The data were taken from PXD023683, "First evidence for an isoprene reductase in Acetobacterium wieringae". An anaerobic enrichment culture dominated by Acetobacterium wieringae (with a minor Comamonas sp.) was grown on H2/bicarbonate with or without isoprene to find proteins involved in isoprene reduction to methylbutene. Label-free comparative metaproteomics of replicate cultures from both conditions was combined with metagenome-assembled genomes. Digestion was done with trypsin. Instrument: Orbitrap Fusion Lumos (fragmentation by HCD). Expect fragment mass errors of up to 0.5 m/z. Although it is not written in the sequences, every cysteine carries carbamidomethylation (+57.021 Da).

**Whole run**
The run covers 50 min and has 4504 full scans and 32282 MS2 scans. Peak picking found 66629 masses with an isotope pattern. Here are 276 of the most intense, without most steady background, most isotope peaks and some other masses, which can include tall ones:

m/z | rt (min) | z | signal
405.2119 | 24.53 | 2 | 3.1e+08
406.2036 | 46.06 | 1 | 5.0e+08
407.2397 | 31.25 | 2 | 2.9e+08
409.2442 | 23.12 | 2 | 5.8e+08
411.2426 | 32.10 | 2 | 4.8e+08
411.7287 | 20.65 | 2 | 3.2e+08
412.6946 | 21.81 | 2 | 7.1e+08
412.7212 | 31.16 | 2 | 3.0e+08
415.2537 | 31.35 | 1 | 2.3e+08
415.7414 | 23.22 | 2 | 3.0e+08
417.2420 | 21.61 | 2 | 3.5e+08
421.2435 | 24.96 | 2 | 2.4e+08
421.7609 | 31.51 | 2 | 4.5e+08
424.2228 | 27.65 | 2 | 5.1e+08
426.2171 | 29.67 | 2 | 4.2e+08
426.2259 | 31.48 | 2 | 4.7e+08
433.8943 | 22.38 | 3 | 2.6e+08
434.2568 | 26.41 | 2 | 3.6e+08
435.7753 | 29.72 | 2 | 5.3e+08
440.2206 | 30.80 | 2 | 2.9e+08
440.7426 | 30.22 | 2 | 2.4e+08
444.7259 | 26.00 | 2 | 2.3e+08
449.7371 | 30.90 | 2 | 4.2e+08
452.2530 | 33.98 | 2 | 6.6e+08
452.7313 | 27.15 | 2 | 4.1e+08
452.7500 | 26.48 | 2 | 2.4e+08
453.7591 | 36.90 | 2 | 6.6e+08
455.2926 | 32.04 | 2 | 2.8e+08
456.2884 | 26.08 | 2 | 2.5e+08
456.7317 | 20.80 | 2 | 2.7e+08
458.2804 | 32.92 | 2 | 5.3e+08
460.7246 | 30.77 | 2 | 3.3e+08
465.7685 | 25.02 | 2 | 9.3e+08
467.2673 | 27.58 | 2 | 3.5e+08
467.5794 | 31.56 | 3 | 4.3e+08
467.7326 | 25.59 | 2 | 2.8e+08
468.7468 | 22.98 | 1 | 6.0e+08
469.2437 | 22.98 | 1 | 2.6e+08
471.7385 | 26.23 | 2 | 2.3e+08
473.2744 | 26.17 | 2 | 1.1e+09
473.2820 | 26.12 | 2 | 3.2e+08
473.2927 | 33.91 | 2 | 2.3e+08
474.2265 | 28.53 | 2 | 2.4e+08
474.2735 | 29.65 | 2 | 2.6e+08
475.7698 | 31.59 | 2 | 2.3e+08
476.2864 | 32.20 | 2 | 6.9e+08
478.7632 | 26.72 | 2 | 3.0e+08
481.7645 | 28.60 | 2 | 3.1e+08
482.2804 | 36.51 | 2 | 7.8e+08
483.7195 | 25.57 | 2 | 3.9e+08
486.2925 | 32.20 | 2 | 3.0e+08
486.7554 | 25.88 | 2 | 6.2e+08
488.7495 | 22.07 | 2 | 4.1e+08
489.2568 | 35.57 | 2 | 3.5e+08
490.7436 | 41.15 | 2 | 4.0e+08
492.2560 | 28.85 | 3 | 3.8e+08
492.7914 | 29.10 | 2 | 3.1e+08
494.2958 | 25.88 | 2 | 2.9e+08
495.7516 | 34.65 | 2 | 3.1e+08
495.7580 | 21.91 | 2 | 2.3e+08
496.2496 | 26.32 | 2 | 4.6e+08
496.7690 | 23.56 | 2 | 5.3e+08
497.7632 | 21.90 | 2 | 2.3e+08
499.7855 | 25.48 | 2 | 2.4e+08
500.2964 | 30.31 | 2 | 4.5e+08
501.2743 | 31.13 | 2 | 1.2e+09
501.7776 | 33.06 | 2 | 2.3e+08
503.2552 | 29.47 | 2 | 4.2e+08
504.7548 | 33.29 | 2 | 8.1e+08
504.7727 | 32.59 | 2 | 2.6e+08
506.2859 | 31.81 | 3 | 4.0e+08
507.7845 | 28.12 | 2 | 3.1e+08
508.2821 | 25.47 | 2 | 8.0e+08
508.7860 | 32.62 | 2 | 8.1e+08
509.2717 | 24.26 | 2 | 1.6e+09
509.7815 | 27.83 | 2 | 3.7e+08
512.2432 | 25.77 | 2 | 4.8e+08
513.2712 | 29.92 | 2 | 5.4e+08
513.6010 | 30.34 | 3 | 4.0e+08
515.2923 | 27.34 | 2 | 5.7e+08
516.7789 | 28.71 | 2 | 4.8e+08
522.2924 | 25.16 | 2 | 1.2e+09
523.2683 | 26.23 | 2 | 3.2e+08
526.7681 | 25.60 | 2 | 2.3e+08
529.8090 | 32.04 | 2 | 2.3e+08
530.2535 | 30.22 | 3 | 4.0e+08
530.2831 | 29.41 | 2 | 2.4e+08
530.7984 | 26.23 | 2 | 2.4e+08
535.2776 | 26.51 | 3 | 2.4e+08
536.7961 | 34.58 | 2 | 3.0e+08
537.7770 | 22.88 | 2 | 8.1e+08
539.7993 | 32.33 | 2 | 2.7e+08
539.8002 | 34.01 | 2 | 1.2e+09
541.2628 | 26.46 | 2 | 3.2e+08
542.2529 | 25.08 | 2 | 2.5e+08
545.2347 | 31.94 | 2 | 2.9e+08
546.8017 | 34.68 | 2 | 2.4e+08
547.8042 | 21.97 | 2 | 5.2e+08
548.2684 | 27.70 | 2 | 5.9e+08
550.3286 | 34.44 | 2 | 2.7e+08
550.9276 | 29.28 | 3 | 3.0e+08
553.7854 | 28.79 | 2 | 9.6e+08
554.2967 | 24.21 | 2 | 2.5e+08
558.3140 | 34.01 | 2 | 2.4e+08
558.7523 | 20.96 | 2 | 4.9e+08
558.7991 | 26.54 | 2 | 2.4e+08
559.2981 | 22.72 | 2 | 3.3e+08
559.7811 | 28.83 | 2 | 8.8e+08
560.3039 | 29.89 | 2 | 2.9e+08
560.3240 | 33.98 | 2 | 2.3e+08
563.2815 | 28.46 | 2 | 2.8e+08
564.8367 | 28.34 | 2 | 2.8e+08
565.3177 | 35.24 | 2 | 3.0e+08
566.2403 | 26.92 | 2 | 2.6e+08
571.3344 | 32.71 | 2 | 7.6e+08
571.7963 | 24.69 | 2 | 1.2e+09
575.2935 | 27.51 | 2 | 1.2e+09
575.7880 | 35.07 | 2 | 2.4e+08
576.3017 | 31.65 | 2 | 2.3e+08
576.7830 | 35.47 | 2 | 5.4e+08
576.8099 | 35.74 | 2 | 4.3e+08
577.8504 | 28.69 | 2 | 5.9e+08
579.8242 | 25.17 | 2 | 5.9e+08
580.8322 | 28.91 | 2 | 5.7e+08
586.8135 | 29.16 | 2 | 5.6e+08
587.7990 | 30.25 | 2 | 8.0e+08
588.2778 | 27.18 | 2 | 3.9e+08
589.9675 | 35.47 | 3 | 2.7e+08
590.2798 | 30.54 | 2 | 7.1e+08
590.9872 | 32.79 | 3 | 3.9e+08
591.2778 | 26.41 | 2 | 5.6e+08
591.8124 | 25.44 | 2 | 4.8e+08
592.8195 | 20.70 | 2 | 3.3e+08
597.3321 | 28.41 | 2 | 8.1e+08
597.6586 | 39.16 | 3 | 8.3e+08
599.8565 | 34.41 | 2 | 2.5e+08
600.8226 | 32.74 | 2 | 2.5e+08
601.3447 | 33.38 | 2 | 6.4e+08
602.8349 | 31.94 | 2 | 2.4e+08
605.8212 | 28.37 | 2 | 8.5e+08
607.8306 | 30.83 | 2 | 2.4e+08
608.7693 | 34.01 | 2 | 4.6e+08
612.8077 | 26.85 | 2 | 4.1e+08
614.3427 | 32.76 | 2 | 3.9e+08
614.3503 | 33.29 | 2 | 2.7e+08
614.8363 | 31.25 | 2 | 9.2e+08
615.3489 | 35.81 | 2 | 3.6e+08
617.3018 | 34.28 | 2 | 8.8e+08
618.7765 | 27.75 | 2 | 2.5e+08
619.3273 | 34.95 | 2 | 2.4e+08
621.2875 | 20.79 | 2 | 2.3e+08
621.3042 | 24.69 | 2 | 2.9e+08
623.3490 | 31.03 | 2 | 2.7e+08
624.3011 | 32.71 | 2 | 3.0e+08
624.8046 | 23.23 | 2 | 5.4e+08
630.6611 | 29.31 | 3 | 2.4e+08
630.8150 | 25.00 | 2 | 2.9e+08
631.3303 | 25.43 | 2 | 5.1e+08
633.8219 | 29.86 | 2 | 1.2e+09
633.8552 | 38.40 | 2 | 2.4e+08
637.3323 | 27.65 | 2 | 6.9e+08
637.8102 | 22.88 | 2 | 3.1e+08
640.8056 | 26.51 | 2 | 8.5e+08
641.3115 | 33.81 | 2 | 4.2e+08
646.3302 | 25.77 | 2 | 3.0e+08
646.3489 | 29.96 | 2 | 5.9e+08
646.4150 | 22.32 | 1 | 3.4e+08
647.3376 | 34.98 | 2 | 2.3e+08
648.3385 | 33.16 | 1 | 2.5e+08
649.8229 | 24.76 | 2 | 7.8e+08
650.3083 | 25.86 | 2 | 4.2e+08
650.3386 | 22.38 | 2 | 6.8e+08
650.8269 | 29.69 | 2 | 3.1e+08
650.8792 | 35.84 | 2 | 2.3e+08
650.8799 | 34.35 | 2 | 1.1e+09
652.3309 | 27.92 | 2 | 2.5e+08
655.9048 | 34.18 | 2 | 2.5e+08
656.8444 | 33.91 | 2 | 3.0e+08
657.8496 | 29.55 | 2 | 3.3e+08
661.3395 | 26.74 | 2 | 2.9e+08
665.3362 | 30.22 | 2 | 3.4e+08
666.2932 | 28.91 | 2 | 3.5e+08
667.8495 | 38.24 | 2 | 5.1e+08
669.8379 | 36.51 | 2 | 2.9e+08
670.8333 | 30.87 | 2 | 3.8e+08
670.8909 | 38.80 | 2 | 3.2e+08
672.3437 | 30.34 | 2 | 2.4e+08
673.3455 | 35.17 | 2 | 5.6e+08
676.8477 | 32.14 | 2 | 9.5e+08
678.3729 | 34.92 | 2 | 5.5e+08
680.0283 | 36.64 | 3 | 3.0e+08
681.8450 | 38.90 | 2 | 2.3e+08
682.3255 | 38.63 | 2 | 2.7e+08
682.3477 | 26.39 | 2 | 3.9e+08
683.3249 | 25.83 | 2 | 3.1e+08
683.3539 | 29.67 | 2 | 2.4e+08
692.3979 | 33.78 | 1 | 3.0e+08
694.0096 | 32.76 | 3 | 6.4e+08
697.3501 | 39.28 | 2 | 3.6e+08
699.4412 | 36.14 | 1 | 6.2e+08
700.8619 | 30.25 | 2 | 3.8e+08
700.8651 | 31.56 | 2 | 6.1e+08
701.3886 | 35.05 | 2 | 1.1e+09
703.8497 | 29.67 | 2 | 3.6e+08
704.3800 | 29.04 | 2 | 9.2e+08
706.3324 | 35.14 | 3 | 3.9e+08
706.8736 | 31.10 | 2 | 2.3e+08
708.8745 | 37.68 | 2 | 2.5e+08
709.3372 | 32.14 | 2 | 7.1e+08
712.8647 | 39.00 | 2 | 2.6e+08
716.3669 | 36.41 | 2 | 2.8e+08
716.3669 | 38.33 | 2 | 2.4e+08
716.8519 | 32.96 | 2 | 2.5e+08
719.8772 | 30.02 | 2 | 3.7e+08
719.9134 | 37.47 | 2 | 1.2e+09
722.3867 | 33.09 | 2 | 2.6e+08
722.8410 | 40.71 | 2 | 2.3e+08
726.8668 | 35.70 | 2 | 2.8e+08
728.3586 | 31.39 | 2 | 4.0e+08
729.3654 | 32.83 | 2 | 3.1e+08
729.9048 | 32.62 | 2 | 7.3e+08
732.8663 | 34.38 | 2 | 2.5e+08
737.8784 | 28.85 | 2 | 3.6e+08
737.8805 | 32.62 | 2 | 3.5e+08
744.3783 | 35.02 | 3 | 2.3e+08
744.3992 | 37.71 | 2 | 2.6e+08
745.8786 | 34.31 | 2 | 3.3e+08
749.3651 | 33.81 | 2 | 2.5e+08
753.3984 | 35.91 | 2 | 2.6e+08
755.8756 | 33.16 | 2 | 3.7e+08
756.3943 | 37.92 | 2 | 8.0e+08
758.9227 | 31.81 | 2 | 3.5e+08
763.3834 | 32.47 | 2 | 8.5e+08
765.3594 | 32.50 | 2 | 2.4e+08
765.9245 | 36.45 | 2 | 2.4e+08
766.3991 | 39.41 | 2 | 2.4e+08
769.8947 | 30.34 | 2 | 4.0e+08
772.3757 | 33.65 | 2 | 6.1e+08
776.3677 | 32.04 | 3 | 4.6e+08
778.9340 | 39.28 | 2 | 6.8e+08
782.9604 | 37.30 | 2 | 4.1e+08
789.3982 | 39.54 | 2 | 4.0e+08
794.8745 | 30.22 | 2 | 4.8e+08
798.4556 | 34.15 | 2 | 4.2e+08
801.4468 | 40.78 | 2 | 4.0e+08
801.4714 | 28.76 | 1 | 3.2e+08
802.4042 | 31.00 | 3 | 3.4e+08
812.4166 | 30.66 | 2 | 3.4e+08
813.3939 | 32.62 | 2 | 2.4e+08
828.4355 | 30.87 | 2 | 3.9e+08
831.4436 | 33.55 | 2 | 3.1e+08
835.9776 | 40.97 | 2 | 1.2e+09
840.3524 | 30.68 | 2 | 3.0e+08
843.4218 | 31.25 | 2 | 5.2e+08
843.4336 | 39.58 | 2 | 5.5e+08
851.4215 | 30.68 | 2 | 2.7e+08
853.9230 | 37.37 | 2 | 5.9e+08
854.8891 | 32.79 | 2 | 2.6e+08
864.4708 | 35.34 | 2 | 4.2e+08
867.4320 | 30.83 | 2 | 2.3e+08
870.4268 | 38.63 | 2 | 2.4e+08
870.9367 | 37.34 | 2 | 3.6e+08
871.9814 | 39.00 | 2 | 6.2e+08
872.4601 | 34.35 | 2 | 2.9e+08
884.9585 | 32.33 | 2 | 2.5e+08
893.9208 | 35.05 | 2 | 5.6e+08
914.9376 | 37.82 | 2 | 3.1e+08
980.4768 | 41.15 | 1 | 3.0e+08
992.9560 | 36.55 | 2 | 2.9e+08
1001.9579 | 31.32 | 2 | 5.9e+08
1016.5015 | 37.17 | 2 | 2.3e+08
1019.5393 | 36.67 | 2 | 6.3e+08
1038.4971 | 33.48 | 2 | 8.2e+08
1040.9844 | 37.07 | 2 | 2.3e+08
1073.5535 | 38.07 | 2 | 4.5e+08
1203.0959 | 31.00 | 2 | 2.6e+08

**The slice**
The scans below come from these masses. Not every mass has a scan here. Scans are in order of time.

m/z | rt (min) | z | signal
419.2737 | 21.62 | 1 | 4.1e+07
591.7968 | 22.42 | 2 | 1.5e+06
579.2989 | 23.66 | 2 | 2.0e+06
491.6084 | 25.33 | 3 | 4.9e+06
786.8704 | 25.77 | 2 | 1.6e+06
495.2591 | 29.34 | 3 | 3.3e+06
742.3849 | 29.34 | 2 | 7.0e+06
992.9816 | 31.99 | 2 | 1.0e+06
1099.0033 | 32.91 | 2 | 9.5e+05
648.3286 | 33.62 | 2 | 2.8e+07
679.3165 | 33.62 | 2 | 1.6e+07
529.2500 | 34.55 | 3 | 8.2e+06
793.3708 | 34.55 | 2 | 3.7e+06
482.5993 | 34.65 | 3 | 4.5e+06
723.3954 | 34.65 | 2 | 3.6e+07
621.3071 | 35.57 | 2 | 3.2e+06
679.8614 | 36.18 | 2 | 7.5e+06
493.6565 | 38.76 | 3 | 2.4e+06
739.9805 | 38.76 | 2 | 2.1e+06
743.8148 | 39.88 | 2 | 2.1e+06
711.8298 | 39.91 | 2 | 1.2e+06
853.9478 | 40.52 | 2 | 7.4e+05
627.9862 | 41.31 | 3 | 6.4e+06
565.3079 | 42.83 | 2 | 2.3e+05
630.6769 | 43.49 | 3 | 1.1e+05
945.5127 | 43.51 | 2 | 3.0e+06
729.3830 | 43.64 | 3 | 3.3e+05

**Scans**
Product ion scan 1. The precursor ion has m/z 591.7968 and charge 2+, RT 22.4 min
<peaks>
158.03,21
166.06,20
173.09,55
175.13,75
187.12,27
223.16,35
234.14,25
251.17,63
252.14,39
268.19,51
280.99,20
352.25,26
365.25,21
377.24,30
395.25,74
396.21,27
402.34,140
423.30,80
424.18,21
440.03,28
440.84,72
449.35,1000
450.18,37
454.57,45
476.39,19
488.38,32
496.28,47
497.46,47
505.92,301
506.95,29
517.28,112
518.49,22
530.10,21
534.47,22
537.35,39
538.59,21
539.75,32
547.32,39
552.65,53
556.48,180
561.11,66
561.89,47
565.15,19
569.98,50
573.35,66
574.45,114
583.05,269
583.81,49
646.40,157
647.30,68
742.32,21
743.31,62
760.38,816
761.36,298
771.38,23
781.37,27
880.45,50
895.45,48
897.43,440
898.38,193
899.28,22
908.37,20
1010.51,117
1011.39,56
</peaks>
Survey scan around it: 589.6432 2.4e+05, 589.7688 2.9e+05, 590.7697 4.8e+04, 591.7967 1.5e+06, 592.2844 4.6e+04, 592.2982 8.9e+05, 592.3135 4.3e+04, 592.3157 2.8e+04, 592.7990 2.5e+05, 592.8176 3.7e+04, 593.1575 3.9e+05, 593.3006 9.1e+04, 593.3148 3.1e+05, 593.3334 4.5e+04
Labelled peaks: 175.13 [y1], 402.34 [y3], 517.28 [y4], 646.40 [y5], 760.38 [y6], 897.43 [y7], 449.35 [y7²⁺], 1010.51 [y8], 505.92 [y8²⁺], 556.48 [y9²⁺], 173.09 [b2], 423.30 [b4], 537.35 [b5], 781.37 [b7], 895.45 [b8], 742.32 [y6-H2O], 743.31 [y6-NH3], 880.45 [y7-NH3], 268.19 [b3-H2O], 395.25 [a4], 583.05 [precursor-H2O²⁺], 424.18 [b4 iso1], 647.30 [y5 iso1], 761.36 [y6 iso1], 898.38 [y7 iso1], 1011.39 [y8 iso1]
Peptide matches:
* ATLHNEDNIR [firm]

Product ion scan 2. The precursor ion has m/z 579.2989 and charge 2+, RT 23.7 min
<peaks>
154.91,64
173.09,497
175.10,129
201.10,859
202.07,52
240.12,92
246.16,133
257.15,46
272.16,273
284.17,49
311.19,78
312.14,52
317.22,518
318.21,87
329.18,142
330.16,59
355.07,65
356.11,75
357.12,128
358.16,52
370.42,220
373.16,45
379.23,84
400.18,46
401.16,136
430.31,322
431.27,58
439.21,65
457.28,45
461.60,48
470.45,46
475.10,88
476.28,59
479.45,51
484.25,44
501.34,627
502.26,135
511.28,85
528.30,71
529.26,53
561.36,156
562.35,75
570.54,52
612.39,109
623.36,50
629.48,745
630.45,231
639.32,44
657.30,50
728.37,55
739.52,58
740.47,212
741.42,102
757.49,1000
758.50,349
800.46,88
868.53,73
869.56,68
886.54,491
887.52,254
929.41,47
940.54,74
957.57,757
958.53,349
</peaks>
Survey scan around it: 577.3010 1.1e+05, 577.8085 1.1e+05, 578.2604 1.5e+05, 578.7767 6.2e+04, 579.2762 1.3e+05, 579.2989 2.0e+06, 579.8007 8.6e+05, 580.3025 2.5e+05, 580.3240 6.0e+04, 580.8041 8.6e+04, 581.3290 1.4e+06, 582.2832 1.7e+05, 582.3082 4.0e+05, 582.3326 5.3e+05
Labelled peaks: 175.10 [y1], 246.16 [y2], 317.22 [y3], 430.31 [y4], 501.34 [y5], 629.48 [y6], 757.49 [y7], 379.23 [y7²⁺], 886.54 [y8], 957.57 [y9], 479.45 [y9²⁺], 201.10 [b2], 272.16 [b3], 401.16 [b4], 529.26 [b5], 657.30 [b6], 728.37 [b7], 484.25 [y5-NH3], 612.39 [y6-NH3], 740.47 [y7-NH3], 868.53 [y8-H2O], 940.54 [y9-NH3], 511.28 [b5-H2O], 639.32 [b6-H2O], 173.09 [a2], 373.16 [a4], 431.27 [y4 iso1], 502.26 [y5 iso1], 630.45 [y6 iso1], 741.42 [y7-NH3 iso1], 758.50 [y7 iso1], 887.52 [y8 iso1], 958.53 [y9 iso1]
Peptide matches:
* AEAEQQAIAAR [firm]

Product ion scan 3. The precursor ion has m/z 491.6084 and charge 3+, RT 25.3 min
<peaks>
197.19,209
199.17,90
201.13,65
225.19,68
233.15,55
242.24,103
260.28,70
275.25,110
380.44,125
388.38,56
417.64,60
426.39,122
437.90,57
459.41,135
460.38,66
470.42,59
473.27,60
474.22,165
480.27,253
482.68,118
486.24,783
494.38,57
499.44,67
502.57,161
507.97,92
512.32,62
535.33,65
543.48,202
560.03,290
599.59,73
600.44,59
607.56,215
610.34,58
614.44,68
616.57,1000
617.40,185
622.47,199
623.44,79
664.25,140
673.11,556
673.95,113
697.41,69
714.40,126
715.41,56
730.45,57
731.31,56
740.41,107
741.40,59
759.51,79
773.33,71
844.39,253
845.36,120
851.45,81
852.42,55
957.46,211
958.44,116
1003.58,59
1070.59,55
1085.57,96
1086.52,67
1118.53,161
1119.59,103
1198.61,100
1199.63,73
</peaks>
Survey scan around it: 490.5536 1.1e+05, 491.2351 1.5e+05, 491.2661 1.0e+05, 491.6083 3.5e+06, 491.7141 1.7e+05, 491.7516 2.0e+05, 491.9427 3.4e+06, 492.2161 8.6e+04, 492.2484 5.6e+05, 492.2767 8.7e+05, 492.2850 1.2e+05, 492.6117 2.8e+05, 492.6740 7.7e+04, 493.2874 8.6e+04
Labelled peaks: 275.25 [y2], 388.38 [y3], 459.41 [y4], 622.47 [y5], 759.51 [y6], 380.44 [y6²⁺], 437.90 [y7²⁺], 1003.58 [y8], 502.57 [y8²⁺], 1118.53 [y9], 560.03 [y9²⁺], 616.57 [y10²⁺], 673.11 [y11²⁺], 242.24 [b2], 470.42 [b4], 714.40 [b6], 851.45 [b7], 426.39 [b7²⁺], 507.97 [b8²⁺], 1085.57 [b9], 543.48 [b9²⁺], 1198.61 [b10], 607.56 [y10-H2O²⁺], 225.19 [b2-NH3], 697.41 [b6-NH3], 623.44 [y5 iso1], 715.41 [b6 iso1], 852.42 [b7 iso1], 1086.52 [b9 iso1], 1119.59 [y9 iso1], 1199.63 [b10 iso1]
Peptide matches:
* KILDEDHYALKK [firm]

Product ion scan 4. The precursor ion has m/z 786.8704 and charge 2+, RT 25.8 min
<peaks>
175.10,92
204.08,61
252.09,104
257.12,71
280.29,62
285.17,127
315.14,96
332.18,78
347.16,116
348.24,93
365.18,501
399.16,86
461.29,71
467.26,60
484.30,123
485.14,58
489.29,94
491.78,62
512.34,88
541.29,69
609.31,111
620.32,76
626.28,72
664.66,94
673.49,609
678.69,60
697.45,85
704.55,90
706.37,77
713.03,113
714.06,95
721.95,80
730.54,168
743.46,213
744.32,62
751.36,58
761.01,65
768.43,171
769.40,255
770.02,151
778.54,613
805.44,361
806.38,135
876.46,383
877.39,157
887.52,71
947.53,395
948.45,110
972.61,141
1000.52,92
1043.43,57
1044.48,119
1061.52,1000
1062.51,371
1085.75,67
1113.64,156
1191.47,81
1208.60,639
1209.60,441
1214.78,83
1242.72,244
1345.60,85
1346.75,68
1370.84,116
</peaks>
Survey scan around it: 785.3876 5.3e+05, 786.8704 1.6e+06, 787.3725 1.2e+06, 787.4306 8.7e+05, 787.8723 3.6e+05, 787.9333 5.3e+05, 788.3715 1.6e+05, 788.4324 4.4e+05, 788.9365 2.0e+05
Labelled peaks: 175.10 [y1], 489.29 [y5], 620.32 [y6], 805.44 [y8], 876.46 [y9], 947.53 [y10], 1061.52 [y11], 1208.60 [y12], 1345.60 [y13], 673.49 [y13²⁺], 730.54 [y14²⁺], 365.18 [b3], 512.34 [b4], 626.28 [b5], 697.45 [b6], 768.43 [b7], 1043.43 [y11-H2O], 1044.48 [y11-NH3], 1191.47 [y12-NH3], 347.16 [b3-H2O], 609.31 [b5-NH3], 751.36 [b7-NH3], 484.30 [a4], 806.38 [y8 iso1], 877.39 [y9 iso1], 948.45 [y10 iso1], 1062.51 [y11 iso1], 1209.60 [y12 iso1], 1346.75 [y13 iso1]
Peptide matches:
* INHFNAAGQMAGGER [firm]

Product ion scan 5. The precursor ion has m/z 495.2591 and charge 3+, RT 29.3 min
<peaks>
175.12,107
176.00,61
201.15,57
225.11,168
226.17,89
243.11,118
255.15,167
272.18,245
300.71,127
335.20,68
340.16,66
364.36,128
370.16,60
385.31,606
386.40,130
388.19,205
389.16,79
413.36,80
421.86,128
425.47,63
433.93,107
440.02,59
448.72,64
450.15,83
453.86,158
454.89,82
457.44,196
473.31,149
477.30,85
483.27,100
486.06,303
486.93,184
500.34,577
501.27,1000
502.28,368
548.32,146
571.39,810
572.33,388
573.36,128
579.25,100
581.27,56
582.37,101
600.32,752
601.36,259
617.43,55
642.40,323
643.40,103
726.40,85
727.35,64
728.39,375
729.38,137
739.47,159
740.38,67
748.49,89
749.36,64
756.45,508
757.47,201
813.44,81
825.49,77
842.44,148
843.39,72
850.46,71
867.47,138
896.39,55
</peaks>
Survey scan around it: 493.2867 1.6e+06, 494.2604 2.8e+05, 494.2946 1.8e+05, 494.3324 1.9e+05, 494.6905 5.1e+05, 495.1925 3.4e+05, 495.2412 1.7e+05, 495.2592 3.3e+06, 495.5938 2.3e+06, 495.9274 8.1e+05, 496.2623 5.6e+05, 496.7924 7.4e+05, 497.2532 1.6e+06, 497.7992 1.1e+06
Labelled peaks: 175.12 [y1], 272.18 [y2], 385.31 [y3], 500.34 [y4], 571.39 [y5], 642.40 [y6], 756.45 [y7], 225.11 [b2], 388.19 [b3], 501.27 [b4], 600.32 [b5], 300.71 [b5²⁺], 728.39 [b6], 842.44 [b7], 421.86 [b7²⁺], 457.44 [b8²⁺], 255.15 [y2-NH3], 867.47 [y8-NH3], 433.93 [y8-H2O²⁺], 582.37 [b5-H2O], 825.49 [b7-NH3], 473.31 [a4], 386.40 [y3 iso1], 502.28 [b4 iso1], 572.33 [y5 iso1], 601.36 [b5 iso1], 643.40 [y6 iso1], 729.38 [b6 iso1], 757.47 [y7 iso1], 843.39 [b7 iso1]
Peptide matches:
* HSYLVQNAADIPR [firm]

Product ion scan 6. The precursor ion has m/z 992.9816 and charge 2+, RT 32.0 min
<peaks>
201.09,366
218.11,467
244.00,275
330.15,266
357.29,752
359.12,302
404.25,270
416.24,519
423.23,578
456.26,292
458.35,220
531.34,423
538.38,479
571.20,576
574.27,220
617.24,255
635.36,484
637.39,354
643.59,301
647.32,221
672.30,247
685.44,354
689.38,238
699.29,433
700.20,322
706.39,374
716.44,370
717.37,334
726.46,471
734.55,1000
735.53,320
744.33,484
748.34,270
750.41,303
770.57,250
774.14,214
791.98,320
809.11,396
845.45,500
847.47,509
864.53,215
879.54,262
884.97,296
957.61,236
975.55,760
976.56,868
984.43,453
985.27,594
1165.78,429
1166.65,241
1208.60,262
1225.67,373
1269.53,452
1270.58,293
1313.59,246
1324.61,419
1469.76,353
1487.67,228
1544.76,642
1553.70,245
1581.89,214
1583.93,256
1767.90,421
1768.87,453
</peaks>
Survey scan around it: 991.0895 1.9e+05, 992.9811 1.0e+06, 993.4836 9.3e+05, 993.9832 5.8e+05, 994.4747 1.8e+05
Labelled peaks: 218.11 [y2], 404.25 [y4], 716.44 [y7], 1313.59 [y13], 1469.76 [y14], 957.61 [y18²⁺], 672.30 [b6], 1269.53 [b12], 635.36 [b12²⁺], 1581.89 [b15], 1767.90 [b17], 879.54 [b9-H2O], 1553.70 [a15], 699.29 [b13²⁺ or y7-NH3], 1270.58 [b12 iso1], 1768.87 [b17 iso1]
Peptide matches:
* APSMERPAGAWDQAIADAK [good]

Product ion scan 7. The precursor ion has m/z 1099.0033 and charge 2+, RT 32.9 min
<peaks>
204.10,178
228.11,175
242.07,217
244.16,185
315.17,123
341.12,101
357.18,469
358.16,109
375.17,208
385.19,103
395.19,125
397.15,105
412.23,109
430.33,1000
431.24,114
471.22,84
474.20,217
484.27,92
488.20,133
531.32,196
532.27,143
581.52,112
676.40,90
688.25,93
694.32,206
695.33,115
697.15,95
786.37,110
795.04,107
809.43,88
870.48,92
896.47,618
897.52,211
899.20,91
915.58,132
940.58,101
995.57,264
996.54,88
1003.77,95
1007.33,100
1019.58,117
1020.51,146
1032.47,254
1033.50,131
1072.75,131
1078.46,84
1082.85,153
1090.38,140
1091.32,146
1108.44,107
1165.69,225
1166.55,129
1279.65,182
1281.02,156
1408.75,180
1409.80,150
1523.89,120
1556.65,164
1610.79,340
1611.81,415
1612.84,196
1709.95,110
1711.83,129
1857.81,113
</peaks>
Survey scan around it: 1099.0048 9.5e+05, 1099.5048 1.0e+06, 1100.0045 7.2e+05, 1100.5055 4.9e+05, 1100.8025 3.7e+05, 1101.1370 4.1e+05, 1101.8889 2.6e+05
Labelled peaks: 204.10 [y2], 430.33 [y4], 531.32 [y5], 694.32 [y6], 809.43 [y7], 896.47 [y8], 995.57 [y9], 1108.44 [y10], 1165.69 [y11], 1279.65 [y12], 1408.75 [y13], 1523.89 [y14], 1610.79 [y15], 1709.95 [y16], 228.11 [b2], 357.18 [b3], 488.20 [b4], 1032.47 [b9], 315.17 [y3-H2O], 412.23 [y4-H2O], 676.40 [y6-H2O], 471.22 [b4-NH3], 358.16 [b3 iso1], 431.24 [y4 iso1], 695.33 [y6 iso1], 897.52 [y8 iso1], 996.54 [y9 iso1], 1033.50 [b9 iso1], 1166.55 [y11 iso1], 1409.80 [y13 iso1], 1611.81 [y15 iso1]
Peptide matches:
* INEMVSDENGLVSDYTPEGK [firm]

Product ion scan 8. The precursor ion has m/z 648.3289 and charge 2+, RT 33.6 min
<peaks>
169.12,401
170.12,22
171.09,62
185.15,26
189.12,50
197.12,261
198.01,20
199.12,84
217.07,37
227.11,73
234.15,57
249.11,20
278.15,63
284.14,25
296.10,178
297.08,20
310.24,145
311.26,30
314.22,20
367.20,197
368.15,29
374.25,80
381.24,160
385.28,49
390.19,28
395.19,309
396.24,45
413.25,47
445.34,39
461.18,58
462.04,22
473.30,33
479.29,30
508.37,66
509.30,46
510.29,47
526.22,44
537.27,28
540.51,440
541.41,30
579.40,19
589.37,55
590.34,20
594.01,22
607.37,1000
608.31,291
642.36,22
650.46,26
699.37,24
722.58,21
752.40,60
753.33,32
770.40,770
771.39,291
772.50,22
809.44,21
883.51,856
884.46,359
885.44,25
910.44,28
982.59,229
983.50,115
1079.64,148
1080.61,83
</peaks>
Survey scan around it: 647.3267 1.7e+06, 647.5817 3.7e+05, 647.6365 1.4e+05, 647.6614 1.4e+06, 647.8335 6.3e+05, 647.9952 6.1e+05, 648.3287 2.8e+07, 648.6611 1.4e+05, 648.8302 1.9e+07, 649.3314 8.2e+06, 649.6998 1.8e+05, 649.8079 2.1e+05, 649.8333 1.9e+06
Labelled peaks: 234.15 [y2], 381.24 [y3], 510.29 [y4], 607.37 [y5], 770.40 [y6], 883.51 [y7], 982.59 [y8], 1079.64 [y9], 540.51 [y9²⁺], 314.22 [b3], 413.25 [b4], 526.22 [b5], 589.37 [y5-H2O], 752.40 [y6-H2O], 199.12 [b2-H2O], 296.10 [b3-H2O], 395.19 [b4-H2O], 508.37 [b5-H2O], 189.12 [a2], 385.28 [a4], 608.31 [y5 iso1], 771.39 [y6 iso1], 884.46 [y7 iso1], 983.50 [y8 iso1], 1080.61 [y9 iso1]
Peptide matches:
* ESPVLYPEFSK [firm]

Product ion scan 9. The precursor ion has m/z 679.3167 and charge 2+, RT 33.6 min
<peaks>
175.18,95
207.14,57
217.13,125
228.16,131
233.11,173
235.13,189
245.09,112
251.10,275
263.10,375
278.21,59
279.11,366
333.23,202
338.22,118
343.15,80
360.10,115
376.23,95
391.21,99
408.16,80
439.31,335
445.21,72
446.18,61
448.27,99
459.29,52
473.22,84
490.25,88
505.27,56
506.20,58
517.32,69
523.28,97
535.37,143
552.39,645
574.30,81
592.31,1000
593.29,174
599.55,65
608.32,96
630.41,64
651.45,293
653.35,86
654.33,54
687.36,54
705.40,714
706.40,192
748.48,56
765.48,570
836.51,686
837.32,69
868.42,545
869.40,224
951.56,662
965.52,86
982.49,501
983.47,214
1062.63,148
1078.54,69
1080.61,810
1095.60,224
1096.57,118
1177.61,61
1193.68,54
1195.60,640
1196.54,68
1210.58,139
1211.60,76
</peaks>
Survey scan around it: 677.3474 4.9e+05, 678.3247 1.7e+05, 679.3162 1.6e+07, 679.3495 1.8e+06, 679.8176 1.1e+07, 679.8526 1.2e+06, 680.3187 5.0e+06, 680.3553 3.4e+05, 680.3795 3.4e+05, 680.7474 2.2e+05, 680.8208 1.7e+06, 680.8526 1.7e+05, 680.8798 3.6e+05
Labelled peaks: 333.23 [y3], 448.27 [y4], 535.37 [y5], 592.31 [y6], 705.40 [y7], 868.42 [y8], 982.49 [y9], 1095.60 [y10], 1210.58 [y11], 263.10 [b2], 376.23 [b3], 490.25 [b4], 653.35 [b5], 1211.60 [b11], 517.32 [y5-H2O], 574.30 [y6-H2O], 687.36 [y7-H2O], 965.52 [y9-NH3], 1078.54 [y10-NH3], 245.09 [b2-H2O], 473.22 [b4-NH3], 748.48 [b6-H2O], 235.13 [a2], 593.29 [y6 iso1], 706.40 [y7 iso1], 869.40 [y8 iso1], 983.47 [y9 iso1], 1096.57 [y10 iso1]
Peptide matches:
* FDLNYIGSDGEK [firm]

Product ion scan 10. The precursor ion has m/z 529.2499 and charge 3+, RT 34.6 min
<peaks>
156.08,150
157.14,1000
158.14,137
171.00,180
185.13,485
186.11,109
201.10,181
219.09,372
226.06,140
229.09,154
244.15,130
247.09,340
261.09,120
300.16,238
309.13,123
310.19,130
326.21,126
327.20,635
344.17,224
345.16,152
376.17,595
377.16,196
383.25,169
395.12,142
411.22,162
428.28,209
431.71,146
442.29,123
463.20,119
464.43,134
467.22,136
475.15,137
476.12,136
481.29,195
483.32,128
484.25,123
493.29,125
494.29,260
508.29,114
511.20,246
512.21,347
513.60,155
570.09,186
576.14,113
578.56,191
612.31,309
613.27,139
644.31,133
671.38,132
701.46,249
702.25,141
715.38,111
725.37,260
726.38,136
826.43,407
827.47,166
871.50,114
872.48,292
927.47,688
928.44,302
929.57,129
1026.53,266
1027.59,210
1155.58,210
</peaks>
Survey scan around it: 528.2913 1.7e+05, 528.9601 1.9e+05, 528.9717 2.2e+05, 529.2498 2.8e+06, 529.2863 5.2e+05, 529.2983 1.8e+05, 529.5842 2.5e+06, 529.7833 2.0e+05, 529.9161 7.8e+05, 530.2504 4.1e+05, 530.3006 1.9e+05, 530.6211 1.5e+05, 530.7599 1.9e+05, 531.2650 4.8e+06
Labelled peaks: 156.08 [y1], 344.17 [y3], 481.29 [y4], 612.31 [y5], 725.37 [y6], 826.43 [y7], 927.47 [y8], 464.43 [y8²⁺], 310.19 [y8³⁺], 1026.53 [y9], 1155.58 [y10], 578.56 [y10²⁺], 701.46 [y12²⁺], 185.13 [b2], 300.16 [b3], 326.21 [y3-H2O], 327.20 [y3-NH3], 463.20 [y4-H2O], 157.14 [a2], 613.27 [y5 iso1], 726.38 [y6 iso1], 827.47 [y7 iso1], 928.44 [y8 iso1], 1027.59 [y9 iso1]
Peptide matches:
* AIDMEVTTLMHSTH [firm]

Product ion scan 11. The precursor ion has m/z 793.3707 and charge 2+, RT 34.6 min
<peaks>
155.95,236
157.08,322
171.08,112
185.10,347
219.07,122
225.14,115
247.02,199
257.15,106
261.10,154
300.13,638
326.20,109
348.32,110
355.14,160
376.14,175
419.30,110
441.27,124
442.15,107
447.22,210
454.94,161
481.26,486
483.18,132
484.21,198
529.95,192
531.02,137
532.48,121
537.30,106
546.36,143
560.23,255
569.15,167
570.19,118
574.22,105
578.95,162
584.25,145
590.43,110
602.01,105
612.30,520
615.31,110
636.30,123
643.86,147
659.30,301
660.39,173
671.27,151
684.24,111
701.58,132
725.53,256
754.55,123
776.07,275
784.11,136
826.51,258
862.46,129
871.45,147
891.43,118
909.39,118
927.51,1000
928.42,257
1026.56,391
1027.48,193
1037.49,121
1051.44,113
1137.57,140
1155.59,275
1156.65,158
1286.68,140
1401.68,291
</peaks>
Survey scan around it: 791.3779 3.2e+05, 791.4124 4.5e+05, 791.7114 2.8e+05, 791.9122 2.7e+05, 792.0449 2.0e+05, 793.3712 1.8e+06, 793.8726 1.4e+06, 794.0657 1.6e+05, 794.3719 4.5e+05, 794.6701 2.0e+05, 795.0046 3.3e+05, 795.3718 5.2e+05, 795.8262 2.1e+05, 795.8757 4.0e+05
The same neutral mass as scan 10, at another charge and at about the same time. Shared peaks include scan 10's y4, y5, y6, y7, y8, y9, y10 and y12²⁺.
Labelled peaks: 257.15 [y2], 481.26 [y4], 612.30 [y5], 725.53 [y6], 826.51 [y7], 927.51 [y8], 1026.56 [y9], 1155.59 [y10], 1286.68 [y11], 643.86 [y11²⁺], 1401.68 [y12], 701.58 [y12²⁺], 185.10 [b2], 300.13 [b3], 560.23 [b5], 659.30 [b6], 326.20 [y3-H2O], 1137.57 [y10-H2O], 157.08 [a2], 928.42 [y8 iso1], 1027.48 [y9 iso1], 1156.65 [y10 iso1]
Peptide matches:
* AIDMEVTTLMHSTH [firm]

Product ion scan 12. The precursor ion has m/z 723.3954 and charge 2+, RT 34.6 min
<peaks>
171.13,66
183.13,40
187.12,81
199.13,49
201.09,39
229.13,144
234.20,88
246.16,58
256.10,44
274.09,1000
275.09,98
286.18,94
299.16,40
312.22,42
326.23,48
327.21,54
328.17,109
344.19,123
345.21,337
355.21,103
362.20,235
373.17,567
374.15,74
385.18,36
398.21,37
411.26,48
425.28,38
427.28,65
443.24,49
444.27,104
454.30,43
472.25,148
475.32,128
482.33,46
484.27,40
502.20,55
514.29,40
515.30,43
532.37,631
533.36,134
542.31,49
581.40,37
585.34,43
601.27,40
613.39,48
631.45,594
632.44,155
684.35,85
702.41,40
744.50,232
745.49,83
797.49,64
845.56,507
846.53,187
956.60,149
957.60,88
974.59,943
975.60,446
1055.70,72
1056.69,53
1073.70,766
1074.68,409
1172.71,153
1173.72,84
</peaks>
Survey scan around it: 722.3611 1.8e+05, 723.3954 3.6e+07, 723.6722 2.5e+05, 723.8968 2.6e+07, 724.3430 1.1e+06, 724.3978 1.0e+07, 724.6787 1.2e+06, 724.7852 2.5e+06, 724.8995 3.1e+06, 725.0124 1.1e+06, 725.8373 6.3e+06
Labelled peaks: 234.20 [y2], 362.20 [y3], 475.32 [y4], 532.37 [y5], 631.45 [y6], 744.50 [y7], 845.56 [y8], 974.59 [y9], 1073.70 [y10], 1172.71 [y11], 274.09 [b3], 373.17 [b4], 472.25 [b5], 601.27 [b6], 702.41 [b7], 344.19 [y3-H2O], 514.29 [y5-H2O], 515.30 [y5-NH3], 613.39 [y6-H2O], 956.60 [y9-H2O], 1055.70 [y10-H2O], 256.10 [b3-H2O], 355.21 [b4-H2O], 454.30 [b5-H2O], 684.35 [b7-H2O], 797.49 [b8-H2O], 246.16 [a3], 444.27 [a5], 345.21 [a4 or y3-NH3], 374.15 [b4 iso1], 533.36 [y5 iso1], 632.44 [y6 iso1], 745.49 [y7 iso1], 846.53 [y8 iso1], 975.60 [y9 iso1], 1074.68 [y10 iso1], 1173.72 [y11 iso1]
Peptide matches:
* SGEVVETIVGLQSK [firm]

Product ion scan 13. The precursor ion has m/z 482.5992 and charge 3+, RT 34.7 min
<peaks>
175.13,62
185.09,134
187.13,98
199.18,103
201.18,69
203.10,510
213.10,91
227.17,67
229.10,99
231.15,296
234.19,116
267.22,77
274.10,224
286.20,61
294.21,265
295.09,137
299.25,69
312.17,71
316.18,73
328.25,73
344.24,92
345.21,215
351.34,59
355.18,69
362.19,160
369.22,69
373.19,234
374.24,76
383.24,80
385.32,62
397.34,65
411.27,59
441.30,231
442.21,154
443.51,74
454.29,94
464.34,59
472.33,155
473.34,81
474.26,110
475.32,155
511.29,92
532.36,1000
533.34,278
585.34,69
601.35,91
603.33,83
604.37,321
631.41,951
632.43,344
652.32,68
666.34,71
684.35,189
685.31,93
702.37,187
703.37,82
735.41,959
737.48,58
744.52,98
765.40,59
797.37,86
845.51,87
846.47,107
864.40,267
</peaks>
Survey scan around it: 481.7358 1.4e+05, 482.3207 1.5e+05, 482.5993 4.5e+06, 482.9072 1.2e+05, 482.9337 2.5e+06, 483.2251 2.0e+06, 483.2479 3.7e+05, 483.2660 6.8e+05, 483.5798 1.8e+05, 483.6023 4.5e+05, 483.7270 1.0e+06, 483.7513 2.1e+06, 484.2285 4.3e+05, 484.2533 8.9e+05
The same neutral mass as scan 12, in a different charge state and at about the same time. Shared peaks include scan 12's b7, y2, y3, y4, y5, y6, y7 and y8.
Labelled peaks: 234.19 [y2], 362.19 [y3], 475.32 [y4], 532.36 [y5], 631.41 [y6], 316.18 [y6²⁺], 744.52 [y7], 845.51 [y8], 274.10 [b3], 373.19 [b4], 472.33 [b5], 601.35 [b6], 702.37 [b7], 344.24 [y3-H2O], 355.18 [b4-H2O], 454.29 [b5-H2O], 684.35 [b7-H2O], 345.21 [y3-NH3 or a4], 374.24 [b4 iso1], 533.34 [y5 iso1], 632.43 [y6 iso1], 685.31 [b7-H2O iso1], 703.37 [b7 iso1]
Peptide matches:
* SGEVVETIVGLQSK [firm]

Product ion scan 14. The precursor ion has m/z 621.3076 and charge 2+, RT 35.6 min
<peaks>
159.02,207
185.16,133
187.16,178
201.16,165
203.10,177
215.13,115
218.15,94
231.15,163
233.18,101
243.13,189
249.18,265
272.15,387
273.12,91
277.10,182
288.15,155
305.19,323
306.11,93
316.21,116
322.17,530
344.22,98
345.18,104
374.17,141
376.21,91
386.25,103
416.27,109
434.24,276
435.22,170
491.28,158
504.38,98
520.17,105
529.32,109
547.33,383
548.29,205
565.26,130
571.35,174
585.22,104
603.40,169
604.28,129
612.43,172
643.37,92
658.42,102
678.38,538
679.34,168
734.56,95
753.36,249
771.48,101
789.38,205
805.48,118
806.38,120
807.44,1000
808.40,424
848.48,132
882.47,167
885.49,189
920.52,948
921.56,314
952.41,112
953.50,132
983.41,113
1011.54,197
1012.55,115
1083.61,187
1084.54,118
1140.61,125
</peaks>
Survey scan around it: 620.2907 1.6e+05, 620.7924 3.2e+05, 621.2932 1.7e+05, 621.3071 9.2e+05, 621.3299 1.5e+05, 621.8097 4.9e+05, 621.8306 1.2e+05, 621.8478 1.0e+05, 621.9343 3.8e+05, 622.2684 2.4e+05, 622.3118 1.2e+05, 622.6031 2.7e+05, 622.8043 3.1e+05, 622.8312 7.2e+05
Labelled peaks: 305.19 [y3], 434.24 [y4], 547.33 [y5], 678.38 [y6], 807.44 [y7], 920.52 [y8], 1083.61 [y9], 1140.61 [y10], 159.02 [b2], 322.17 [b3], 435.22 [b4], 187.16 [y2-NH3], 288.15 [y3-NH3], 416.27 [y4-H2O], 529.32 [y5-H2O], 789.38 [y7-H2O], 612.43 [precursor-H2O²⁺], 679.34 [y6 iso1], 921.56 [y8 iso1], 1084.54 [y9 iso1]
Peptide matches:
* TGYLEMLETGK [firm]

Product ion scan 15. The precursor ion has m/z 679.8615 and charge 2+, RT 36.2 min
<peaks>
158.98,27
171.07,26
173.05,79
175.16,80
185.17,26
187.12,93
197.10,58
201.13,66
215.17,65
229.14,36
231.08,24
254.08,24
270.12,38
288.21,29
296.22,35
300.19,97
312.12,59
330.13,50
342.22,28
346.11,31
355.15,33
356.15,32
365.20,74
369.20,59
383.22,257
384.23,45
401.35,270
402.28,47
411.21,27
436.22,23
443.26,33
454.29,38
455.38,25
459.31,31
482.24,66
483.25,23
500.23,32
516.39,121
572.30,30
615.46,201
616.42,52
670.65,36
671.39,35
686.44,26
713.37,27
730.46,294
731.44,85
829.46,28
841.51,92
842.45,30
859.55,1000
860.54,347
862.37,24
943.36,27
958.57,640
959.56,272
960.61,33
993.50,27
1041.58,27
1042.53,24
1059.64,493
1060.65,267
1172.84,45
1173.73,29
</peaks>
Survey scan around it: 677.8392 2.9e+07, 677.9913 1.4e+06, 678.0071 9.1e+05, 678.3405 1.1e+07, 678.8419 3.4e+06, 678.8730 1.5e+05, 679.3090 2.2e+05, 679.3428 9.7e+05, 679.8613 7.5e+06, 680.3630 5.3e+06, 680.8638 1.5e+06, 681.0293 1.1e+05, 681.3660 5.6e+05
Labelled peaks: 175.16 [y1], 288.21 [y2], 516.39 [y4], 615.46 [y5], 730.46 [y6], 859.55 [y7], 958.57 [y8], 1059.64 [y9], 1172.84 [y10], 187.12 [b2], 300.19 [b3], 500.23 [b5], 713.37 [y6-NH3], 841.51 [y7-H2O], 1041.58 [y9-H2O], 383.22 [b4-H2O], 482.24 [b5-H2O], 401.35 [y3 or b4], 384.23 [b4-H2O iso1], 483.25 [b5-H2O iso1], 616.42 [y5 iso1], 731.44 [y6 iso1], 860.54 [y7 iso1], 959.56 [y8 iso1], 1060.65 [y9 iso1], 1173.73 [y10 iso1]
Peptide matches:
* ADLTVEDVDLIR [firm]

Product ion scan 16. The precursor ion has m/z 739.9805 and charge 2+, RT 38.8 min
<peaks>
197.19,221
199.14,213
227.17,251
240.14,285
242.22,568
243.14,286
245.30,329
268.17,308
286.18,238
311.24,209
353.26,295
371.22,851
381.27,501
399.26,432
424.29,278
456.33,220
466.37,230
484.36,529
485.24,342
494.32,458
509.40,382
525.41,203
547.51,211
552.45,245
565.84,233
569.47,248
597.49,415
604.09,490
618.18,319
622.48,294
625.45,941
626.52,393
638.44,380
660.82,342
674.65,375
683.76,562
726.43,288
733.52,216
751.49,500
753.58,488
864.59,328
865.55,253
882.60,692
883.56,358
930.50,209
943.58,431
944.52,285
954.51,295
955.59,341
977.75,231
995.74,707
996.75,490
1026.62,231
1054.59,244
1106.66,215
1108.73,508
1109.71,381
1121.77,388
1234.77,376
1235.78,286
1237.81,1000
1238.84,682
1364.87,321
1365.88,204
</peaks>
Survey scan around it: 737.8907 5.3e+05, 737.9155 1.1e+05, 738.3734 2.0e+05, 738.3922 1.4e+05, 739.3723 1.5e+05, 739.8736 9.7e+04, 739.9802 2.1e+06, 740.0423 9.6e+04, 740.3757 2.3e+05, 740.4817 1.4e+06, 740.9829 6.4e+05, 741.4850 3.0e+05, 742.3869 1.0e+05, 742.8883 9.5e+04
Labelled peaks: 245.30 [y2], 625.45 [y6], 753.58 [y7], 882.60 [y8], 995.74 [y9], 1108.73 [y10], 1237.81 [y11], 1365.88 [y12], 683.76 [y12²⁺], 242.22 [b2], 371.22 [b3], 484.36 [b4], 597.49 [b5], 726.43 [b6], 1121.77 [b10], 1234.77 [b11], 227.17 [y2-H2O], 977.75 [y9-H2O], 353.26 [b3-H2O], 466.37 [b4-H2O], 456.33 [a4], 569.47 [a5], 674.65 [b12²⁺ or y12-H2O²⁺], 626.52 [y6 iso1], 883.56 [y8 iso1], 996.75 [y9 iso1], 1109.71 [y10 iso1], 1235.78 [b11 iso1], 1238.84 [y11 iso1]
Peptide matches:
* LKELIEKPGLLLL [firm]

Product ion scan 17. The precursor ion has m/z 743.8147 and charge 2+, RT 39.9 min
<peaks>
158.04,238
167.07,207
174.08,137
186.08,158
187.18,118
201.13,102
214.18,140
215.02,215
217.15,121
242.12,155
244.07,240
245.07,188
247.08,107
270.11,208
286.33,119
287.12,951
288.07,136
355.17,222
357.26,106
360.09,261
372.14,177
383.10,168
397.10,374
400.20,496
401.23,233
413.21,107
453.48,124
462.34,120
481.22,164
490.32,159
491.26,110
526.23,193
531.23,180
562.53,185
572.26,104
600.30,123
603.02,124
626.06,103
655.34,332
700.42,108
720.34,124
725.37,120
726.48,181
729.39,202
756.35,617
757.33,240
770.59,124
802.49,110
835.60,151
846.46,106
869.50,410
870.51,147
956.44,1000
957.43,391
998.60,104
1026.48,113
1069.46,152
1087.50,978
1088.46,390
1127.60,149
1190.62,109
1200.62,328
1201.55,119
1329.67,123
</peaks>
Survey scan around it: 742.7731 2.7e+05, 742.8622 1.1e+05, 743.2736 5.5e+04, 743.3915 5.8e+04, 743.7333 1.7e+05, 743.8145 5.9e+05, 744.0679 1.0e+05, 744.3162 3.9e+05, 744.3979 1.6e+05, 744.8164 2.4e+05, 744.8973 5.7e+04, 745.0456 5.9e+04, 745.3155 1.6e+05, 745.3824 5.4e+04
Labelled peaks: no assignments
Peptide matches: unassigned

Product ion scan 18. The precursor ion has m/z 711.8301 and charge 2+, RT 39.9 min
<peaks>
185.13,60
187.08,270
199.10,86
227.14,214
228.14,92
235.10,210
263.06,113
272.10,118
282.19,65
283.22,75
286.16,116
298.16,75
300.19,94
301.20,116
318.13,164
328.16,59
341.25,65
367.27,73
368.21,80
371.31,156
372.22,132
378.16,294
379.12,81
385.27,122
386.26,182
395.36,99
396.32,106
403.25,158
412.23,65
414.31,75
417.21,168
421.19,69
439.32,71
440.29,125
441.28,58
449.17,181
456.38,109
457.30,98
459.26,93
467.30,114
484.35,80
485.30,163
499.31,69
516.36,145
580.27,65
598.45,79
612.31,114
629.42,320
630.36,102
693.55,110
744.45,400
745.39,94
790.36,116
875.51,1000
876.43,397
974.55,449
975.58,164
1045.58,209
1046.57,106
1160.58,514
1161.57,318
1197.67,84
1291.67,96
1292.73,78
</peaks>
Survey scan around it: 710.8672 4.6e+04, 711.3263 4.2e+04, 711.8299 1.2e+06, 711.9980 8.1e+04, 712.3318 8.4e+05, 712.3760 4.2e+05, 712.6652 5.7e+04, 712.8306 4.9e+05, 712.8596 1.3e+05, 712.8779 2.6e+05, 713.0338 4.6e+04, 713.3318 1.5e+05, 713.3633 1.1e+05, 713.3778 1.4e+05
Labelled peaks: 403.25 [y3], 516.36 [y4], 629.42 [y5], 744.45 [y6], 875.51 [y7], 974.55 [y8], 1045.58 [y9], 1160.58 [y10], 1291.67 [y11], 263.06 [b2], 378.16 [b3], 449.17 [b4], 272.10 [y2-NH3], 385.27 [y3-H2O], 386.26 [y3-NH3], 499.31 [y4-NH3], 612.31 [y5-NH3], 235.10 [a2], 421.19 [a4], 379.12 [b3 iso1], 630.36 [y5 iso1], 745.39 [y6 iso1], 876.43 [y7 iso1], 975.58 [y8 iso1], 1046.57 [y9 iso1], 1161.57 [y10 iso1], 1292.73 [y11 iso1]
Peptide matches:
* MMDAVMDLLNNR [firm]

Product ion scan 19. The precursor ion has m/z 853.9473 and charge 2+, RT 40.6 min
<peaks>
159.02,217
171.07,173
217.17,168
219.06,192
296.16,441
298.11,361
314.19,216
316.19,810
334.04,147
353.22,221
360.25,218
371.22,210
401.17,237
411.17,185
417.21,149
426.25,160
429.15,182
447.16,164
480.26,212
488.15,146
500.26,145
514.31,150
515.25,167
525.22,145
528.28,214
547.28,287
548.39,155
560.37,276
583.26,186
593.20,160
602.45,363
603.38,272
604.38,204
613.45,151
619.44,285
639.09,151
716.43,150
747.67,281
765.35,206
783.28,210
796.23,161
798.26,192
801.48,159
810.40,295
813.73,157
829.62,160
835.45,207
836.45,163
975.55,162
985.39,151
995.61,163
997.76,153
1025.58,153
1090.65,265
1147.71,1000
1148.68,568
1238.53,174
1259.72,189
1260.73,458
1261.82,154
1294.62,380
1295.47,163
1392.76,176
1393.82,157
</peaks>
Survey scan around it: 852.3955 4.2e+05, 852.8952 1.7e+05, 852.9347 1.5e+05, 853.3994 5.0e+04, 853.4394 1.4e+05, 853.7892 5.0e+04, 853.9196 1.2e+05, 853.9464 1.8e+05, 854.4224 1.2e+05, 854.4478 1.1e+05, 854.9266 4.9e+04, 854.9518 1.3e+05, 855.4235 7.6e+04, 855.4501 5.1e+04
Labelled peaks: 547.28 [y5], 975.55 [y9], 1090.65 [y10], 1147.71 [y11], 1260.73 [y12], 316.19 [b3], 447.16 [b4], 560.37 [b5], 217.17 [y2-NH3], 298.11 [b3-H2O], 429.15 [b4-H2O], 1148.68 [y11 iso1], 1261.82 [y12 iso1]
Peptide matches:
* LDSMIGDDLSLSLISK [good]

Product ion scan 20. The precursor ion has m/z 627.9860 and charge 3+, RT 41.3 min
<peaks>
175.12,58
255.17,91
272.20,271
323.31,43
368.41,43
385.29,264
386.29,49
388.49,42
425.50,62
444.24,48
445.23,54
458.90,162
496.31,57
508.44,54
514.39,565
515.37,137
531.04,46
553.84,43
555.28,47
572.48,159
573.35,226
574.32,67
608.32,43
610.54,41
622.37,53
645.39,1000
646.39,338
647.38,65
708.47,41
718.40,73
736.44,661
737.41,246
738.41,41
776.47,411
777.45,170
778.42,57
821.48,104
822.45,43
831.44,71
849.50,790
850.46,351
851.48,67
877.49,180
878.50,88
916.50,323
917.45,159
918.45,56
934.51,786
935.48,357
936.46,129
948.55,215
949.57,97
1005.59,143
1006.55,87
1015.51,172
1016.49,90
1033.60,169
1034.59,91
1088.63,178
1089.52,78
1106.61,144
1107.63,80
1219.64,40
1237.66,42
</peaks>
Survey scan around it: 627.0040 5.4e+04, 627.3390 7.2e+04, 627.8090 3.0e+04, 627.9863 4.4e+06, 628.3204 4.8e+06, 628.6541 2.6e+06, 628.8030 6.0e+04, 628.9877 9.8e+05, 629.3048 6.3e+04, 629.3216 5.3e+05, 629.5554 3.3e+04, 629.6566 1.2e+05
Labelled peaks: 175.12 [y1], 272.20 [y2], 385.29 [y3], 514.39 [y4], 645.39 [y5], 323.31 [y5²⁺], 776.47 [y6], 877.49 [y7], 934.51 [y8], 1033.60 [y9], 444.24 [b4], 573.35 [b5], 736.44 [b6], 849.50 [b7], 425.50 [b7²⁺], 948.55 [b8], 1005.59 [b9], 1106.61 [b10], 553.84 [b10²⁺], 1237.66 [b11], 255.17 [y2-NH3], 496.31 [y4-H2O], 458.90 [y8-H2O²⁺], 1015.51 [y9-H2O], 508.44 [y9-H2O²⁺], 555.28 [b5-H2O], 718.40 [b6-H2O], 831.44 [b7-H2O], 1088.63 [b10-H2O], 1219.64 [b11-H2O], 610.54 [b11-H2O²⁺], 821.48 [a7], 386.29 [y3 iso1], 515.37 [y4 iso1], 574.32 [b5 iso1], 646.39 [y5 iso1], 737.41 [b6 iso1], 777.45 [y6 iso1], 850.46 [b7 iso1], 878.50 [y7 iso1], 935.48 [y8 iso1], 949.57 [b8 iso1], 1006.55 [b9 iso1], 1016.49 [y9-H2O iso1], 1034.59 [y9 iso1], 1089.52 [b10-H2O iso1], 1107.63 [b10 iso1]
Peptide matches:
* KSDIEYLVGTMMEIPR [firm]

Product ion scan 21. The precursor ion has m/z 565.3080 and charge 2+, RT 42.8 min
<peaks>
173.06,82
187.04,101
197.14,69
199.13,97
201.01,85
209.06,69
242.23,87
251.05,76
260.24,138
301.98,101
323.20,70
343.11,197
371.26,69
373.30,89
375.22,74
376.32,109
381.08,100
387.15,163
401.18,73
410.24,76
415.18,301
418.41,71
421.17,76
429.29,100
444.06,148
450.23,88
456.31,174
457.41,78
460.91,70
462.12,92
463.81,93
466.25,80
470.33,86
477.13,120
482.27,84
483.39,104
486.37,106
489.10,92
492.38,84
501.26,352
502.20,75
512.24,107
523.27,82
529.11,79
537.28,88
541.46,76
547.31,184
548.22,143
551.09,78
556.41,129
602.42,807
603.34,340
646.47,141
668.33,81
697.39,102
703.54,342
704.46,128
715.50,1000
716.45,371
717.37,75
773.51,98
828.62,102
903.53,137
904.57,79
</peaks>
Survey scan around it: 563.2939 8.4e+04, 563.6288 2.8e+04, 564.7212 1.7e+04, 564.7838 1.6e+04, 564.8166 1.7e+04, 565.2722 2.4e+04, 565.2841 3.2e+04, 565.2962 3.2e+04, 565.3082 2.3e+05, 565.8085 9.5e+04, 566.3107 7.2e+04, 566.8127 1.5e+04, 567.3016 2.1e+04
Labelled peaks: 260.24 [y2], 602.42 [y6], 715.50 [y7], 828.62 [y8], 501.26 [y10²⁺], 187.04 [b2], 415.18 [b4], 242.23 [y2-H2O], 387.15 [a4], 301.98 [y6²⁺ or b3], 556.41 [precursor-H2O²⁺], 603.34 [y6 iso1], 716.45 [y7 iso1]
Peptide matches:
* Q(deam)GDLLIGDGLK [good]

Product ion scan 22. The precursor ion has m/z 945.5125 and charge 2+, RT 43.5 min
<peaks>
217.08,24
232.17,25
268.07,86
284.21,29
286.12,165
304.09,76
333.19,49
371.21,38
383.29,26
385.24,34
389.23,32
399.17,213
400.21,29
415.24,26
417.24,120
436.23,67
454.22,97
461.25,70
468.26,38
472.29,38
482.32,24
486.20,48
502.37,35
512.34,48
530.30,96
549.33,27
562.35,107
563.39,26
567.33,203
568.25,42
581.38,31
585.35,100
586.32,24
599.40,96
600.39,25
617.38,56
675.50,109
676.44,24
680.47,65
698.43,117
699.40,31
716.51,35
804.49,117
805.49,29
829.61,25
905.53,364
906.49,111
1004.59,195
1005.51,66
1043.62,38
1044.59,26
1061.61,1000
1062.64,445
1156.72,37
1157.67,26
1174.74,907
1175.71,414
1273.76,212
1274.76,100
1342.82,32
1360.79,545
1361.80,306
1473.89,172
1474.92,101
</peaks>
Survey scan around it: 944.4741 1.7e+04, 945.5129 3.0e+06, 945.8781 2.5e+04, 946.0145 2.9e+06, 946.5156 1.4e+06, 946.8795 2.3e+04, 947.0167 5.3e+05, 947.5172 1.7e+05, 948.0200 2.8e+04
Labelled peaks: 232.17 [y2], 333.19 [y3], 461.25 [y4], 562.35 [y5], 675.50 [y6], 804.49 [y7], 905.53 [y8], 1004.59 [y9], 1061.61 [y10], 1174.74 [y11], 1273.76 [y12], 1360.79 [y13], 1473.89 [y14], 217.08 [b2], 304.09 [b3], 417.24 [b4], 530.30 [b5], 617.38 [b6], 716.51 [b7], 829.61 [b8], 1043.62 [y10-H2O], 1156.72 [y11-H2O], 1342.82 [y13-H2O], 286.12 [b3-H2O], 399.17 [b4-H2O], 512.34 [b5-H2O], 599.40 [b6-H2O], 698.43 [b7-H2O], 389.23 [a4], 502.37 [a5], 563.39 [y5 iso1], 600.39 [b6-H2O iso1], 676.44 [y6 iso1], 805.49 [y7 iso1], 906.49 [y8 iso1], 1005.51 [y9 iso1], 1062.64 [y10 iso1], 1175.71 [y11 iso1], 1274.76 [y12 iso1], 1361.80 [y13 iso1], 1474.92 [y14 iso1]
Peptide matches:
* DTSLLSVIGVTELTQTGR [firm]

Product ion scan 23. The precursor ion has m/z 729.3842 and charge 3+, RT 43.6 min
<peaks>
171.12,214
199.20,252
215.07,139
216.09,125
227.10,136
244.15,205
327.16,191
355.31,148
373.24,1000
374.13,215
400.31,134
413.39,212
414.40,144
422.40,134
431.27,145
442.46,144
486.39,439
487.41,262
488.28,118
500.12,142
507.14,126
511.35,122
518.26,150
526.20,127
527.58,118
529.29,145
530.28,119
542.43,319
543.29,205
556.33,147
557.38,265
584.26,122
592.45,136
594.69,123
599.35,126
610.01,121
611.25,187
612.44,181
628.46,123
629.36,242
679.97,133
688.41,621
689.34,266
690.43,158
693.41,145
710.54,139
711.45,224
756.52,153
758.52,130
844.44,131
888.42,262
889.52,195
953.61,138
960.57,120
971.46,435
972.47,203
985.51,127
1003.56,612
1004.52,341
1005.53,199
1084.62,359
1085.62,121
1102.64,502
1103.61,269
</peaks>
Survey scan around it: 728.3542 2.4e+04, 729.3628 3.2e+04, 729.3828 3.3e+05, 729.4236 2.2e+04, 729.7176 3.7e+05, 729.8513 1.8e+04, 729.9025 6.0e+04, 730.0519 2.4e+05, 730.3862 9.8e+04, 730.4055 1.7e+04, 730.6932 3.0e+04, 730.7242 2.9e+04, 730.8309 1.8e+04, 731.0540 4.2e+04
Labelled peaks: 373.24 [y3], 486.39 [y4], 557.38 [y5], 688.41 [y6], 888.42 [y8], 1003.56 [y9], 1102.64 [y10], 199.20 [b2], 327.16 [b3], 542.43 [b5], 629.36 [b6], 971.46 [b9], 1084.62 [b10], 592.45 [b11²⁺], 693.41 [b13²⁺], 711.45 [b7-NH3], 171.12 [a2], 985.51 [y9-H2O or y18-H2O²⁺], 374.13 [y3 iso1], 689.34 [y6 iso1], 972.47 [b9 iso1], 1004.52 [y9 iso1], 1085.62 [b10 iso1], 1103.61 [y10 iso1]
Peptide matches:
* VVQSQSVDQIVDSIMALPEK [firm]

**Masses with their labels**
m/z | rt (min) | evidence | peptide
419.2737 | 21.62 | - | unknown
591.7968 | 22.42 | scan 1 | ATLHNEDNIR
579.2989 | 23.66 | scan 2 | AEAEQQAIAAR
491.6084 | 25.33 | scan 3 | KILDEDHYALKK
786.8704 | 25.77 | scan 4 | INHFNAAGQMAGGER
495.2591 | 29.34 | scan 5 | HSYLVQNAADIPR
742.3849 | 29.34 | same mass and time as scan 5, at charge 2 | HSYLVQNAADIPR
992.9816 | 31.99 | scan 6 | APSMERPAGAWDQAIADAK
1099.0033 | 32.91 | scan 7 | INEMVSDENGLVSDYTPEGK
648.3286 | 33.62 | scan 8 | ESPVLYPEFSK
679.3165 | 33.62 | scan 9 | FDLNYIGSDGEK
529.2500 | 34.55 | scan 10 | AIDMEVTTLMHSTH
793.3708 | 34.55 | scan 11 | AIDMEVTTLMHSTH
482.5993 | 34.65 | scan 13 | SGEVVETIVGLQSK
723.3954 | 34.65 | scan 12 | SGEVVETIVGLQSK
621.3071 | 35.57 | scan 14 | TGYLEMLETGK
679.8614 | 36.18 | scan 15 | ADLTVEDVDLIR
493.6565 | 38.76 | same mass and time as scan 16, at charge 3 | LKELIEKPGLLLL
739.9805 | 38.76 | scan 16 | LKELIEKPGLLLL
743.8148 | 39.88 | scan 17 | unknown
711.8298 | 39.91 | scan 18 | MMDAVMDLLNNR
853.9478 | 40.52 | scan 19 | LDSMIGDDLSLSLISK
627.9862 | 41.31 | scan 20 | KSDIEYLVGTMMEIPR
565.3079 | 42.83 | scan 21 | Q(deam)GDLLIGDGLK
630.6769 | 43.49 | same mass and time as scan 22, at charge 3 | DTSLLSVIGVTELTQTGR
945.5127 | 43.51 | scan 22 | DTSLLSVIGVTELTQTGR
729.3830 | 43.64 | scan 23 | VVQSQSVDQIVDSIMALPEK